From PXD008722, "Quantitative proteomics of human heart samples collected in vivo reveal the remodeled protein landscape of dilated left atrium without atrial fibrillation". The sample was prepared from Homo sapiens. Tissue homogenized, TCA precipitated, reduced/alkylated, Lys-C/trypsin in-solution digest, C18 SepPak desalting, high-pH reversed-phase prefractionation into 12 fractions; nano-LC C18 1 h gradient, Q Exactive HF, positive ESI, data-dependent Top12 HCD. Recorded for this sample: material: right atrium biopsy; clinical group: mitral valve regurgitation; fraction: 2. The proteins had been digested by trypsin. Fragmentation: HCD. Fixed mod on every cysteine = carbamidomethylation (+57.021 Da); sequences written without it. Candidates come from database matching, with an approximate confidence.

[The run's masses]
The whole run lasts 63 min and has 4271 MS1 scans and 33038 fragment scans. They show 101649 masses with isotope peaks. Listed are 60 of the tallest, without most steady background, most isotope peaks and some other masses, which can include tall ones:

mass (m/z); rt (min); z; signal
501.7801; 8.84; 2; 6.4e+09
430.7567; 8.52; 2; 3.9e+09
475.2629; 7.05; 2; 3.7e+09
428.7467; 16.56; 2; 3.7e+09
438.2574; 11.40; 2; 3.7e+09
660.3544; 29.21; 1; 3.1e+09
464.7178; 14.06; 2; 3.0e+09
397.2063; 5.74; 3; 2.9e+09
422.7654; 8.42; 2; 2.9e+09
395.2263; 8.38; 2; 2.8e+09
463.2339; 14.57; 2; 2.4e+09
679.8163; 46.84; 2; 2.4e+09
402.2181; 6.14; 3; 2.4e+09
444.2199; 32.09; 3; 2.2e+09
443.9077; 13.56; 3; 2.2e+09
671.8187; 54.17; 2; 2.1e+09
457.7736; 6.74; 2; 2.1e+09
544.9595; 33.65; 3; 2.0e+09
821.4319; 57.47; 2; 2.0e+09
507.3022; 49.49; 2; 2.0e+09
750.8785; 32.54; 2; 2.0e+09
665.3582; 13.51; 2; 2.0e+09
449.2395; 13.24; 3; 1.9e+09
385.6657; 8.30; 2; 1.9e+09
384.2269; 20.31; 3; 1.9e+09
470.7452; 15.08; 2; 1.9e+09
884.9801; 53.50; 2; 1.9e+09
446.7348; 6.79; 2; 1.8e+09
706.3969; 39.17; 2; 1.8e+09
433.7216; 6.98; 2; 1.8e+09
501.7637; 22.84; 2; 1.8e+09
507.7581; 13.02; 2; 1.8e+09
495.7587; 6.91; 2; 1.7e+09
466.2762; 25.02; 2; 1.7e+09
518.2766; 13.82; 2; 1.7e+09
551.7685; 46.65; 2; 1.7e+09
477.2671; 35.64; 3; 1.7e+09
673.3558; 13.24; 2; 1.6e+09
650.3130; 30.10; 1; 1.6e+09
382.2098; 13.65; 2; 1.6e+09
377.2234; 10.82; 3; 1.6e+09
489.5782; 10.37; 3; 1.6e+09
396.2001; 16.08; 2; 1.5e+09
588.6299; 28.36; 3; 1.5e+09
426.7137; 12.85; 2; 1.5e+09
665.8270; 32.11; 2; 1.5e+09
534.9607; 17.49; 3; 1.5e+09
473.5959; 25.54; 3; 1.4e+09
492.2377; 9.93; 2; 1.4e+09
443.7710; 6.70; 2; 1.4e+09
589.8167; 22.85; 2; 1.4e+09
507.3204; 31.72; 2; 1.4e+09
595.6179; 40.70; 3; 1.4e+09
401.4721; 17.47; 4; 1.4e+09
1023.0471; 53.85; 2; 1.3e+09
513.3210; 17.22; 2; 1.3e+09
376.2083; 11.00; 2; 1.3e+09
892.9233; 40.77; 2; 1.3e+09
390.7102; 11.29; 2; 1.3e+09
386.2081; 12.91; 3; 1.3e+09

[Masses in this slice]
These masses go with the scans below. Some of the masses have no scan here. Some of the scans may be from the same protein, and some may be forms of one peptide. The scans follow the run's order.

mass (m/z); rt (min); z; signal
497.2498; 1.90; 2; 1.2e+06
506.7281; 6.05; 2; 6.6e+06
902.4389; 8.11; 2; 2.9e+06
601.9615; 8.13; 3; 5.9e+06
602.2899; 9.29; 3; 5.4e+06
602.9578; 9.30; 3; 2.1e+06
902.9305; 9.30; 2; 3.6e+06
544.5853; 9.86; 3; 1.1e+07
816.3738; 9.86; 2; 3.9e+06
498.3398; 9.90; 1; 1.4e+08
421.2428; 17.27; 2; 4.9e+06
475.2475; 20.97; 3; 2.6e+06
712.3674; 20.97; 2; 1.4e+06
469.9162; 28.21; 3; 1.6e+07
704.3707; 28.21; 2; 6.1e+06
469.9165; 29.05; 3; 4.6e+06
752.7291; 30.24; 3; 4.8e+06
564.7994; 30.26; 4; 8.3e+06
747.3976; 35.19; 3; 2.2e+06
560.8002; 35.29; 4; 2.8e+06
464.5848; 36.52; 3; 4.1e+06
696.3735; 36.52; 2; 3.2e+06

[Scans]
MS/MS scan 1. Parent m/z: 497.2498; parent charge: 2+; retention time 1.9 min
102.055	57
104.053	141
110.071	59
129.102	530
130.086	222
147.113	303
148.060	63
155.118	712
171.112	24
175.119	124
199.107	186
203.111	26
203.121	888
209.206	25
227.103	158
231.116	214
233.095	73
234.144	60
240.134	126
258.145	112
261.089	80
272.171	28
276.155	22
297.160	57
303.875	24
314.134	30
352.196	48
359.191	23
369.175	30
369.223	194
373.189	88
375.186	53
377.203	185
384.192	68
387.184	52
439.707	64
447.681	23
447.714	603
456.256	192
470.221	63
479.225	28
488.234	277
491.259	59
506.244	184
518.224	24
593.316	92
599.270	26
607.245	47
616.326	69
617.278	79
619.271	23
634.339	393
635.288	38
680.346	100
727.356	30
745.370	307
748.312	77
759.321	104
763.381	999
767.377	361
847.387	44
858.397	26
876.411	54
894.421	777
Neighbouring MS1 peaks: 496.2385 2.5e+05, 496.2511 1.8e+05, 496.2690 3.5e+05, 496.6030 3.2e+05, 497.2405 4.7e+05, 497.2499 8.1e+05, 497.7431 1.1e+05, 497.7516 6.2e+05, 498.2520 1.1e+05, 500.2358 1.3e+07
Possible identities:
1) VMEKETEK 99%
From: Erlin-2 (ERLIN2, O94905) (or a close relative)
Assignments:
763.381 → y6
203.121 → a2
894.421 → y7
447.714 → y7²⁺
129.102 → y1-H2O
634.339 → y5
745.370 → y6-H2O
147.113 → y1
488.234 → y4-H2O
130.086 → y1-NH3
231.116 → b2
377.203 → y3
506.244 → y4
104.053 → M immonium
258.145 → y2-H2O
373.189 → y6-H2O²⁺
261.089 → internal ME
233.095 → internal ME-CO
616.326 → y5-H2O
102.055 → E immonium
876.411 → y7-H2O
387.184 → internal EKE
847.387 → b7
369.175 → internal EKE-H2O
518.224 → internal MEKE
359.191 → y3-H2O
276.155 → y2

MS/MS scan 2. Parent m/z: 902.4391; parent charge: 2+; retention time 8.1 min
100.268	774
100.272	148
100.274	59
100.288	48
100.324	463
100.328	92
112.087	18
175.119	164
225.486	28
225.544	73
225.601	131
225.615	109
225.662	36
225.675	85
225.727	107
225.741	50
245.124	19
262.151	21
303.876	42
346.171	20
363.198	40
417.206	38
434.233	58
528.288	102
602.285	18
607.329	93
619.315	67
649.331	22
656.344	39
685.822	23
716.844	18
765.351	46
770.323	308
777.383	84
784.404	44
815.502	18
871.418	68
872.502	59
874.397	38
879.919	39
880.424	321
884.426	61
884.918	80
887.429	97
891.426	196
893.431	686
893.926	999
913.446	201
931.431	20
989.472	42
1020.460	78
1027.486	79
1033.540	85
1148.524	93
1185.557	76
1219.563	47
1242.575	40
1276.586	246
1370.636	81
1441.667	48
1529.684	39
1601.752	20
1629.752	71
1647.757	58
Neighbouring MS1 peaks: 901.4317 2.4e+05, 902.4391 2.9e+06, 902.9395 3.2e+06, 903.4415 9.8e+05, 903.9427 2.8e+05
Possible identities:
1) ASVNRGAQENGTGQATSR 99%
From: Hematopoietic progenitor cell antigen CD34 (CD34, P28906)
Assignments:
893.926 → p-NH3²⁺
893.431 → p-H2O²⁺
1276.586 → y13
913.446 → b9
891.426 → y9
175.119 → y1
528.288 → b5
1148.524 → y11
777.383 → y8
1370.636 → b14
1027.486 → b10
1020.460 → y10
1185.557 → b12
1629.752 → b17
619.315 → y6
434.233 → y4
1441.667 → b15
1219.563 → y12
765.351 → y15-NH3²⁺
784.404 → b8
363.198 → y3
1242.575 → b13
656.344 → b7
417.206 → y4-NH3
874.397 → y9-NH3
685.822 → b14²⁺
262.151 → y2
1601.752 → a17
346.171 → y3-NH3
245.124 → y2-NH3
716.844 → y14²⁺
112.087 → R-NH3 immonium
602.285 → y6-NH3

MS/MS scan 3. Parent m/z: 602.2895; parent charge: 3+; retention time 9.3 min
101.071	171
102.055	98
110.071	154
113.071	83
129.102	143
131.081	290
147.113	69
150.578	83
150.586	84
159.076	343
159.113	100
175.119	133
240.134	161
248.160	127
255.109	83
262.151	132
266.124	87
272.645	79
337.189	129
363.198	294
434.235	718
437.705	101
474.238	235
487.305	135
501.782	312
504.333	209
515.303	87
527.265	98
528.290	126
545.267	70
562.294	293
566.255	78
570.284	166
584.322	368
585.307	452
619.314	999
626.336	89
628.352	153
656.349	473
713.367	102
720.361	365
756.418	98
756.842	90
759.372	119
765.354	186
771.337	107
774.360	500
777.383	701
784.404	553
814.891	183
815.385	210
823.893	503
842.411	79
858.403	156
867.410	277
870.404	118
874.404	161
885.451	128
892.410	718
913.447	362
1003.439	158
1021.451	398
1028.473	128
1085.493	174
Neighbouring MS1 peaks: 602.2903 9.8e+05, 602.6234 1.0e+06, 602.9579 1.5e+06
Relative to scan 2, this peptide measures about 0.98 Da heavier. Shared peaks include scan 2's b8, b9, y1, y2, y3, y4, y6 and y8. Shifted by that mass: scan 2's b10 to 1028.473, y9 to 892.410, y10 to 1021.451.
Possible identities:
1) ASVNRGAQEN[Deamidated]GTGQATSR 99%
From: Hematopoietic progenitor cell antigen CD34 (CD34, P28906)
Assignments:
619.314 → y6
434.235 → y4
892.410 → y9
777.383 → y8
784.404 → b8
823.893 → y16²⁺
774.360 → y15²⁺
656.349 → b7
585.307 → b6
1021.451 → y10
720.361 → y7
913.447 → b9
159.076 → b2
363.198 → y3
562.294 → y5
131.081 → a2
867.410 → y17²⁺
815.385 → y16-NH3²⁺
765.354 → y15-H2O²⁺
814.891 → y16-H2O²⁺
1085.493 → b11
101.071 → Q immonium
240.134 → b3-H2O
874.404 → y9-H2O
1003.439 → y10-H2O
858.403 → y17-H2O²⁺
628.352 → a7
175.119 → y1
262.151 → y2
885.451 → a9
1028.473 → b10
528.290 → b5
759.372 → y8-H2O
437.705 → y9-H2O²⁺
102.055 → E immonium
272.645 → y5-H2O²⁺
566.255 → y11-H2O²⁺
545.267 → y5-NH3

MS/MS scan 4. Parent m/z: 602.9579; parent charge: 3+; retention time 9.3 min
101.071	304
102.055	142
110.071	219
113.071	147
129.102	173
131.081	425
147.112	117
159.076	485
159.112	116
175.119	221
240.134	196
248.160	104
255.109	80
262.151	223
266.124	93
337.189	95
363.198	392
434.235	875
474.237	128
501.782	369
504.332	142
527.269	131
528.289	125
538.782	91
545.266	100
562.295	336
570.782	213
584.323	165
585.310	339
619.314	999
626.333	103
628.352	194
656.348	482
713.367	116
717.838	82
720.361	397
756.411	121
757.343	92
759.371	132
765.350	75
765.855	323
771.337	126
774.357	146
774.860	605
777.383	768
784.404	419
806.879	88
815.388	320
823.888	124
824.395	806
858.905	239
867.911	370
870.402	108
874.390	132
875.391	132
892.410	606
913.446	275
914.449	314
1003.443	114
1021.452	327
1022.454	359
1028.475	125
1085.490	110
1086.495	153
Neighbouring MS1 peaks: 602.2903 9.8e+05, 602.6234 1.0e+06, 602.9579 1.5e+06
Possible identities:
1) ASVNRGAQEN[Deamidated]GTGQATSR selected as M+2 90%
From: Hematopoietic progenitor cell antigen CD34 (CD34, P28906)
Assignments:
619.314 → y6
434.235 → y4
824.395 → y16²⁺ M+1
777.383 → y8
892.410 → y9
774.860 → y15²⁺ M+1
159.076 → b2
656.348 → b7
131.081 → a2
784.404 → b8
720.361 → y7
363.198 → y3
1022.454 → y10 M+1
585.310 → b6
562.295 → y5
1021.452 → y10
765.855 → y15-H2O²⁺ M+1
815.388 → y16-NH3²⁺
914.449 → b9 M+1
101.071 → Q immonium
913.446 → b9
858.905 → y17-NH3²⁺
262.151 → y2
175.119 → y1
240.134 → b3-H2O
628.352 → a7
1086.495 → b11 M+1
774.357 → y15²⁺
102.055 → E immonium
875.391 → y9-NH3
759.371 → y8-H2O
528.289 → b5
1028.475 → b10
823.888 → y16²⁺
756.411 → a8
1003.443 → y10-H2O
1085.490 → b11
545.266 → y5-NH3
765.350 → y15-H2O²⁺

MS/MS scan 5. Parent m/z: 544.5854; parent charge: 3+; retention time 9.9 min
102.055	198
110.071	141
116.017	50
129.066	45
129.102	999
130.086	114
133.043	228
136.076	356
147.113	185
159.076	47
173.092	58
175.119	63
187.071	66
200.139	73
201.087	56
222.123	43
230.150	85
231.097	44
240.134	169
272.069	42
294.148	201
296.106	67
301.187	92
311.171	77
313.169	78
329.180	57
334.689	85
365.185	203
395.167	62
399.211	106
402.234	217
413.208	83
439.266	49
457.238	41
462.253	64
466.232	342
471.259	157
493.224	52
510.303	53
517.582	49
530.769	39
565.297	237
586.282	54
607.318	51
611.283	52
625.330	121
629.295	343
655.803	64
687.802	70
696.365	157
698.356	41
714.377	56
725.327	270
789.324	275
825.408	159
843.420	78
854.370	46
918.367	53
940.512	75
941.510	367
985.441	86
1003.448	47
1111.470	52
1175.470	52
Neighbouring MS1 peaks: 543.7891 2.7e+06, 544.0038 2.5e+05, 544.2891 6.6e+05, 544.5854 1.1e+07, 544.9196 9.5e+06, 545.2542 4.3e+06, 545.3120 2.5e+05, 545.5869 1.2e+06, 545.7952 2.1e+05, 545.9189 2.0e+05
Possible identities:
1) EKAKADAECYTAM[Oxidation]K 99%
From: Erlin-2 (ERLIN2, O94905)
Assignments:
129.102 → y1-H2O
136.076 → Y immonium
629.295 → y5
466.232 → y4
789.324 → y6
725.327 → y6-CH4SO
565.297 → y5-CH4SO
133.043 → C(cam) immonium
402.234 → y4-CH4SO
365.185 → y3
294.148 → y2
102.055 → a1
147.113 → y1
240.134 → b2-H2O
825.408 → b8-H2O
696.365 → b7-H2O
625.330 → b6-H2O
130.086 → y1-NH3
301.187 → a3
985.441 → b9-H2O
230.150 → a2
413.208 → b8-H2O²⁺
843.420 → b8
313.169 → b6-H2O²⁺
311.171 → b3-H2O
200.139 → internal KA
687.802 → y12²⁺
187.071 → internal AD
655.803 → y12-CH4SO²⁺
395.167 → y6²⁺
173.092 → internal TA
329.180 → b3
714.377 → b7
201.087 → internal AE
918.367 → y7
510.303 → b5-H2O
1111.470 → y10-CH4SO
493.224 → b9-H2O²⁺
1175.470 → y10
611.283 → y5-H2O
439.266 → b4-H2O
1003.448 → b9
159.076 → internal AD-CO
854.370 → y7-CH4SO

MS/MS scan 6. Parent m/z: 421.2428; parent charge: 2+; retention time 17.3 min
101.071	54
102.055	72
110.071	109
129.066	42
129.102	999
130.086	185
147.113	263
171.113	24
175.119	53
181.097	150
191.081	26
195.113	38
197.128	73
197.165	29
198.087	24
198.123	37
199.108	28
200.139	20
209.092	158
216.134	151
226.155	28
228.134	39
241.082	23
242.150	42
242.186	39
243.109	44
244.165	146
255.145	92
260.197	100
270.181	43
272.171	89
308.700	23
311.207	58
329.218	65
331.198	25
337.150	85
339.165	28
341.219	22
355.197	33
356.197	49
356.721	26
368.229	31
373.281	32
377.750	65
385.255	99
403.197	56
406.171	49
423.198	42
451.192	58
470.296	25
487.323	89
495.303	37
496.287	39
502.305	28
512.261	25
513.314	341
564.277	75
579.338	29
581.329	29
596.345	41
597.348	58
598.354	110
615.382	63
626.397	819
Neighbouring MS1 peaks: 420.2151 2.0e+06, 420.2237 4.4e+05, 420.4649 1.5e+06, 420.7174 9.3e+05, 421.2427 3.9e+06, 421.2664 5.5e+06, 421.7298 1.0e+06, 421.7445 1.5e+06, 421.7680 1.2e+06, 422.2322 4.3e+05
Possible identities:
1) KDPKEPK 30%
2) QNPELLK 5%
From: Chromodomain-helicase-DNA-binding protein 7 (CHD7, Q9P2D1), if the peptide is right
Assignments (best match):
129.102 → y1-H2O
147.113 → y1
130.086 → y1-NH3
216.134 → a2
244.165 → y2
598.354 → y5
102.055 → E immonium
242.150 → y4-H2O²⁺
355.197 → y3-H2O
581.329 → y5-NH3
226.155 → y2-H2O

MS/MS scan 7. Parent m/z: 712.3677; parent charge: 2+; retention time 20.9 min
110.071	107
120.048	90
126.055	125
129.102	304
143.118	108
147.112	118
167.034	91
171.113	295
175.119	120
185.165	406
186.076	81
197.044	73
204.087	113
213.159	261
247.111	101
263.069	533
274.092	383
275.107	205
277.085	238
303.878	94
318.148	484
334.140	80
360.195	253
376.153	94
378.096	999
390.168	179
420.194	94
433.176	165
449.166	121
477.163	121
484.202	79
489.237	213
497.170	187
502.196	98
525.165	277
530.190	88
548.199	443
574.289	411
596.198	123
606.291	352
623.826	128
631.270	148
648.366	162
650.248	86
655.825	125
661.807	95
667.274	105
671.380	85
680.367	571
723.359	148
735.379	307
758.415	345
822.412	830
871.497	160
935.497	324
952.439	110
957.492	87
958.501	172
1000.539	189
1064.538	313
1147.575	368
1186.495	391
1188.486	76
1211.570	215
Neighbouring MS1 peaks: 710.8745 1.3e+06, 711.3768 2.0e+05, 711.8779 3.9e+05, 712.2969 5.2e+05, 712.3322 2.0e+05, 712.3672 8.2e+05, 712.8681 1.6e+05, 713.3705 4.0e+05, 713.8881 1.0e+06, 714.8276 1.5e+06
Possible identities:
1) LVM[Oxidation]ELSGEM[Oxidation]VRK 99%
From: NADH dehydrogenase [ubiquinone] iron-sulfur protein 2, mitochondrial (NDUFS2, O75306)
Assignments:
822.412 → y7
680.367 → p-CH4SO²⁺
574.289 → y10-CH4SO²⁺
185.165 → a2
1147.575 → y10-CH4SO
606.291 → y10²⁺
758.415 → y7-CH4SO
935.497 → y8
1064.538 → y9
735.379 → y6
129.102 → y1-H2O
213.159 → b2
360.195 → b3
1211.570 → y10
489.237 → b4
1000.539 → y9-CH4SO
390.168 → internal M[Oxidation]EL
433.176 → internal GEM[Oxidation]V
871.497 → y8-CH4SO
623.826 → y11-CH4SO²⁺
655.825 → y11²⁺
147.112 → y1
376.153 → internal VM[Oxidation]E
671.380 → y6-CH4SO

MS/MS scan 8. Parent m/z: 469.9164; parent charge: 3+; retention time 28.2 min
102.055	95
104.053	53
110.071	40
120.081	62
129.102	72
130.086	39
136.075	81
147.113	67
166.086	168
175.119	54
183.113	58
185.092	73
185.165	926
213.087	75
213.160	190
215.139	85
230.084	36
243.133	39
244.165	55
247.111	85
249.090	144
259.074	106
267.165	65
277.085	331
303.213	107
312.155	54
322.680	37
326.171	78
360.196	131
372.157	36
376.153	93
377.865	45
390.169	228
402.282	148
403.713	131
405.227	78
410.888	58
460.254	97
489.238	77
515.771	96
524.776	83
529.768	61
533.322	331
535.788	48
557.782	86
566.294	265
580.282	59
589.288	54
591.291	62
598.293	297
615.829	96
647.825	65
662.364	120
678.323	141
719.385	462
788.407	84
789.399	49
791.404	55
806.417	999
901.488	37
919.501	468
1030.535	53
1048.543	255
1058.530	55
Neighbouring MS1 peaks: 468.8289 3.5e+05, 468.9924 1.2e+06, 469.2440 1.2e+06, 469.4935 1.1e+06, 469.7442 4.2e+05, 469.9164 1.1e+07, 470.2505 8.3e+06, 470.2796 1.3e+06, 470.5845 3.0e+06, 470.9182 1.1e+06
Compared with scan 7, this peptide measures about 15.99 Da lighter. Shared peaks include scan 7's b2, b3, b4 and y1. Shifted by that mass, divided by the ion's charge: that scan's y6 to 719.385, y7 to 806.417, y8 to 919.501, y9 to 1048.543, y10²⁺ to 598.293.
Possible identities:
1) LVM[Oxidation]ELSGEMVRK 99%
From: NADH dehydrogenase [ubiquinone] iron-sulfur protein 2, mitochondrial (NDUFS2, O75306)
Assignments:
806.417 → y7
185.165 → a2
919.501 → y8
719.385 → y6
277.085 → internal M[Oxidation]E
533.322 → y4
598.293 → y10²⁺
566.294 → y10-CH4SO²⁺
1048.543 → y9
390.169 → internal M[Oxidation]EL
213.160 → b2
402.282 → y3
249.090 → internal M[Oxidation]E-CO
360.196 → b3
403.713 → y7²⁺
662.364 → y5
303.213 → y2
259.074 → internal M[Oxidation]E-H2O
460.254 → y8²⁺
615.829 → y11-CH4SO²⁺
515.771 → y9-H2O²⁺
102.055 → E immonium
376.153 → internal VM[Oxidation]E
215.139 → internal EL-CO
247.111 → internal VM[Oxidation]
788.407 → y7-H2O
524.776 → y9²⁺
489.238 → b4
129.102 → y1-H2O
147.113 → y1
267.165 → y4²⁺
647.825 → y11²⁺
589.288 → y10-H2O²⁺
104.053 → M immonium
1030.535 → y9-H2O
243.133 → internal EL
130.086 → y1-NH3
322.680 → y5-H2O²⁺
901.488 → y8-H2O
372.157 → internal M[Oxidation]EL-H2O

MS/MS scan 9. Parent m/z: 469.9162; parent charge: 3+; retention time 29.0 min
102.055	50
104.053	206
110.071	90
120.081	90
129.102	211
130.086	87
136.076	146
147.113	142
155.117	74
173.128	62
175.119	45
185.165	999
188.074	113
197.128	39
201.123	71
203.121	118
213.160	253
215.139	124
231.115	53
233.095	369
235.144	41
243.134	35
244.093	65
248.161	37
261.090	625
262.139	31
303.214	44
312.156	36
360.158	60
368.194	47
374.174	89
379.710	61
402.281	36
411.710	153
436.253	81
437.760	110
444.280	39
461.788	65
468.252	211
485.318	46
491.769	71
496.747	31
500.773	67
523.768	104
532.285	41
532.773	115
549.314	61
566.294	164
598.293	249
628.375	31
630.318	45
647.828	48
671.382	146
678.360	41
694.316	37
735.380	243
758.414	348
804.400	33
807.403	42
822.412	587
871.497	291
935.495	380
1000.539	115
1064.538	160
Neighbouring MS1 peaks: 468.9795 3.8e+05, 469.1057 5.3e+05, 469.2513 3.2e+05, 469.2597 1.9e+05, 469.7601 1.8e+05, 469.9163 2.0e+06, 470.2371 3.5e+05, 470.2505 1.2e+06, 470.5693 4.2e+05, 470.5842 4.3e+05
The same precursor as scan 8. A modification may sit on another residue here, which would move the fragments between the two sites. Recurring here: scan 8's b2, y1, y2, y3, y10²⁺ and y11²⁺.
Possible identities:
1) LVMELSGEM[Oxidation]VRK 99%
From: NADH dehydrogenase [ubiquinone] iron-sulfur protein 2, mitochondrial (NDUFS2, O75306)
Assignments:
185.165 → a2
261.090 → internal ME
822.412 → y7
935.495 → y8
233.095 → internal ME-CO
758.414 → y7-CH4SO
871.497 → y8-CH4SO
213.160 → b2
598.293 → y10²⁺
735.380 → y6
129.102 → y1-H2O
468.252 → y8²⁺
104.053 → M immonium
566.294 → y10-CH4SO²⁺
1064.538 → y9
411.710 → y7²⁺
671.382 → y6-CH4SO
147.113 → y1
215.139 → internal EL-CO
203.121 → internal VM-CO
532.773 → y9²⁺
1000.539 → y9-CH4SO
523.768 → y9-H2O²⁺
374.174 → internal MEL
130.086 → y1-NH3
436.253 → y8-CH4SO²⁺
201.123 → internal LS
500.773 → y9-CH4SO²⁺
173.128 → internal LS-CO
549.314 → y4
379.710 → y7-CH4SO²⁺
360.158 → internal VME
231.115 → internal VM
102.055 → E immonium
647.828 → y11²⁺
368.194 → y6²⁺
485.318 → y4-CH4SO
303.214 → y2
532.285 → y4-NH3
678.360 → y5
402.281 → y3
243.134 → internal EL
804.400 → y7-H2O

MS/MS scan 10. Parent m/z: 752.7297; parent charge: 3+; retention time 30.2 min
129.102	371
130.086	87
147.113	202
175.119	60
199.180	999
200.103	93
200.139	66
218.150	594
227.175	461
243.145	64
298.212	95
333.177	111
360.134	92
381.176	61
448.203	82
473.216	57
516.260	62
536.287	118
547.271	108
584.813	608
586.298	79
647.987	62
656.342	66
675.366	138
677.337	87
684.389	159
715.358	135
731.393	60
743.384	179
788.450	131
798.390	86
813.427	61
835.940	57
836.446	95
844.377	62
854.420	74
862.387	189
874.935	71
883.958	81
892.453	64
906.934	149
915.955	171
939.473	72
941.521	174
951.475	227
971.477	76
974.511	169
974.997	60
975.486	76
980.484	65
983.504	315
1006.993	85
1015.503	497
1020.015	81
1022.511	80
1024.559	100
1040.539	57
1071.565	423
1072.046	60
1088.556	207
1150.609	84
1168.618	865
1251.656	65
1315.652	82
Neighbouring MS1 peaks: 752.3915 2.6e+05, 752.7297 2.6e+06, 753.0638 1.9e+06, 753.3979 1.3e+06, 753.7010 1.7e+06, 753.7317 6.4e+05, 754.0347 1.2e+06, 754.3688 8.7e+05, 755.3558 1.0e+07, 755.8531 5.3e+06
Possible identities:
1) IIAQCLNKM[Oxidation]PPGEIKVDDAK 99%
From: NADH dehydrogenase [ubiquinone] iron-sulfur protein 2, mitochondrial (NDUFS2, O75306)
Assignments:
199.180 → a2
1168.618 → y11
584.813 → y11²⁺
218.150 → y2
1015.503 → y18²⁺
227.175 → b2
1071.565 → y10
129.102 → y1-H2O
983.504 → y18-CH4SO²⁺
1088.556 → b9
147.113 → y1
941.521 → b8
915.955 → y16²⁺
974.511 → y9
675.366 → y6
788.450 → y7
536.287 → y10²⁺
333.177 → y3
547.271 → y5
1024.559 → b9-CH4SO
298.212 → b3
836.446 → y15²⁺ M+1
200.103 → internal AQ
360.134 → internal AQC
130.086 → y1-NH3
677.337 → y18³⁺
1006.993 → y18-NH3²⁺
1150.609 → y11-H2O
1315.652 → y12
448.203 → y4
1020.015 → b18²⁺
883.958 → y16-CH4SO²⁺
586.298 → b5
971.477 → y17-NH3²⁺
200.139 → y2-H2O
1251.656 → y12-CH4SO
243.145 → internal NK
516.260 → internal CLNK
813.427 → b7
381.176 → internal PPGE
731.393 → p-CH4SO³⁺
1072.046 → y19²⁺
473.216 → internal IAQC
835.940 → y15²⁺

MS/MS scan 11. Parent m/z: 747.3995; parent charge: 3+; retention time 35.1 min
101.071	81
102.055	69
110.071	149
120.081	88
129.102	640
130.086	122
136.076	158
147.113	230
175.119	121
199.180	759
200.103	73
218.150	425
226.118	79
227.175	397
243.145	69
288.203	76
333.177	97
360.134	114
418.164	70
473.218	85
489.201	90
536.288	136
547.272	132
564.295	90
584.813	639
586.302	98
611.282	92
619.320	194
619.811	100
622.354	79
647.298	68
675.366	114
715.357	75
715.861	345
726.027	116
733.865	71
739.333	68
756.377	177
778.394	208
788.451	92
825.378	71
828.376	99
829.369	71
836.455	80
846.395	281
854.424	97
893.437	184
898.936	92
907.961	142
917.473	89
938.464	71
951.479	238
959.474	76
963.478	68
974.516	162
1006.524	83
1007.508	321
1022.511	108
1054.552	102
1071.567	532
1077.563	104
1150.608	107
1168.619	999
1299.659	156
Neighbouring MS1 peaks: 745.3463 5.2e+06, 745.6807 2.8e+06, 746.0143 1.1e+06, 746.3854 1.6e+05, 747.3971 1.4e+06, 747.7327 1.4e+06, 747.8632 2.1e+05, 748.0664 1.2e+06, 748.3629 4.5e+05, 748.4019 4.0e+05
Compared with scan 10, the neutral mass is about 15.99 Da lighter. The peaks in common include that scan's y5, y6, y7, y9, y10, y10²⁺, y11 and y11²⁺. Shifted by that mass, divided by the ion's charge: scan 10's y12 to 1299.659, y16²⁺ to 907.961, y18²⁺ to 1007.508.
Possible identities:
1) IIAQCLNKMPPGEIKVDDAK 99%
From: NADH dehydrogenase [ubiquinone] iron-sulfur protein 2, mitochondrial (NDUFS2, O75306)
Assignments:
1168.619 → y11
199.180 → a2
129.102 → y1-H2O
584.813 → y11²⁺
1071.567 → y10
218.150 → y2
227.175 → b2
1007.508 → y18²⁺
147.113 → y1
974.516 → y9
1299.659 → y12
907.961 → y16²⁺
536.288 → y10²⁺
547.272 → y5
130.086 → y1-NH3
360.134 → internal AQC
675.366 → y6
1150.608 → y11-H2O
1054.552 → b9-H2O
586.302 → b5
333.177 → y3
788.451 → y7
473.218 → internal IAQC
101.071 → Q immonium
622.354 → internal PPGEIK
200.103 → internal AQ
102.055 → E immonium
243.145 → internal NK
963.478 → y17-NH3²⁺

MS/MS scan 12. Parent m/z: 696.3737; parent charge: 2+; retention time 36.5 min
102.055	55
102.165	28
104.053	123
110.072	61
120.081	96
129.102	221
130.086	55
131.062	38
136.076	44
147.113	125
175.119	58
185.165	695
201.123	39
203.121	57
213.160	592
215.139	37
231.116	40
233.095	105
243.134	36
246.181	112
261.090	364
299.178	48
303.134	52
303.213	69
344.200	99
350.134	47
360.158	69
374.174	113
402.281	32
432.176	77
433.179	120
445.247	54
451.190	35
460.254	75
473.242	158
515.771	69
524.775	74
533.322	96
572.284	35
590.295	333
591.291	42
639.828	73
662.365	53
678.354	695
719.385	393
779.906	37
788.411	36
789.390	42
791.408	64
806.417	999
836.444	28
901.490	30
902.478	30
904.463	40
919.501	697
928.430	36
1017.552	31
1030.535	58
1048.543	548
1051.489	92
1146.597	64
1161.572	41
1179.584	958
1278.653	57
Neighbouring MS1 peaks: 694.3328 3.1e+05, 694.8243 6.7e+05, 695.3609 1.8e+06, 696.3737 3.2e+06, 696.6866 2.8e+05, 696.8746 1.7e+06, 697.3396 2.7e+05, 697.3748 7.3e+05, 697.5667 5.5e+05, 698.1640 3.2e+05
Against scan 9, the neutral mass is about 15.99 Da lighter. The peaks in common include scan 9's b2, y1, y2 and y3. Shifted by that mass: scan 9's y4 to 533.322, y5 to 662.365, y6 to 719.385, y7 to 806.417, y8 to 919.501.
Possible identities:
1) LVMELSGEMVRK 99%
From: NADH dehydrogenase [ubiquinone] iron-sulfur protein 2, mitochondrial (NDUFS2, O75306)
Assignments:
806.417 → y7
1179.584 → y10
919.501 → y8
185.165 → a2
213.160 → b2
1048.543 → y9
719.385 → y6
261.090 → internal ME
590.295 → y10²⁺
129.102 → y1-H2O
473.242 → b4
147.113 → y1
104.053 → M immonium
374.174 → internal MEL
233.095 → internal ME-CO
344.200 → b3
533.322 → y4
460.254 → y8²⁺
524.775 → y9²⁺
639.828 → y11²⁺
515.771 → y9-H2O²⁺
360.158 → internal VME
303.213 → y2
1030.535 → y9-H2O
203.121 → internal VM-CO
1278.653 → y11
102.055 → E immonium
130.086 → y1-NH3
445.247 → a4
662.365 → y5
789.390 → y7-NH3
1161.572 → y10-H2O
231.116 → internal VM
201.123 → internal LS
215.139 → internal EL-CO
788.411 → y7-H2O
243.134 → internal EL
402.281 → y3
901.490 → y8-H2O
902.478 → y8-NH3

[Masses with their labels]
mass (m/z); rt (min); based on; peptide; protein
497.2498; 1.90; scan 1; VMEKETEK; ERLIN2 (or a close relative)
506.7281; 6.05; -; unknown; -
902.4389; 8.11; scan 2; ASVNRGAQENGTGQATSR; CD34
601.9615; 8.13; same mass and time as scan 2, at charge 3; ASVNRGAQENGTGQATSR; CD34
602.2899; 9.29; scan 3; ASVNRGAQEN[Deamidated]GTGQATSR; CD34
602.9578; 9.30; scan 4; ASVNRGAQEN[Deamidated]GTGQATSR selected as M+2; CD34
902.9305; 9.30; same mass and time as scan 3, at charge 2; ASVNRGAQEN[Deamidated]GTGQATSR; CD34
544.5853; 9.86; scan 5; EKAKADAECYTAM[Oxidation]K; ERLIN2
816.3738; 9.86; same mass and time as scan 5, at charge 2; EKAKADAECYTAM[Oxidation]K; ERLIN2
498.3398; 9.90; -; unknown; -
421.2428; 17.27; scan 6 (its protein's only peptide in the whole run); KDPKEPK (only a guess); CHD7, if the peptide is right (rests on one peptide)
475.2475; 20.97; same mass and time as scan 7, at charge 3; LVM[Oxidation]ELSGEM[Oxidation]VRK; NDUFS2
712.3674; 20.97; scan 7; LVM[Oxidation]ELSGEM[Oxidation]VRK; NDUFS2
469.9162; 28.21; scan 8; LVM[Oxidation]ELSGEMVRK; NDUFS2
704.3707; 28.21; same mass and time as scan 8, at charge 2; LVM[Oxidation]ELSGEMVRK; NDUFS2
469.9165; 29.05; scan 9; LVMELSGEM[Oxidation]VRK; NDUFS2
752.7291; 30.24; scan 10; IIAQCLNKM[Oxidation]PPGEIKVDDAK; NDUFS2
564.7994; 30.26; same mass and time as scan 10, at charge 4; IIAQCLNKM[Oxidation]PPGEIKVDDAK; NDUFS2
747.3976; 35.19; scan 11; IIAQCLNKMPPGEIKVDDAK; NDUFS2
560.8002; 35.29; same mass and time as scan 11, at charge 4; IIAQCLNKMPPGEIKVDDAK; NDUFS2
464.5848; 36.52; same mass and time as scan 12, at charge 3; LVMELSGEMVRK; NDUFS2
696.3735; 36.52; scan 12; LVMELSGEMVRK; NDUFS2

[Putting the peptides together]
- Scans 1 and 5: 2 peptides of Erlin-2 (ERLIN2, O94905). These scans cover residues 233-240 and 254-267 of its 339 residues. 1 of the peptides could also come from a close relative.
- Scans 7, 8, 9, 10, 11 and 12: 2 peptides of NADH dehydrogenase [ubiquinone] iron-sulfur protein 2, mitochondrial (NDUFS2, O75306). These scans cover residues 97-108 and 343-362 of its 463 residues.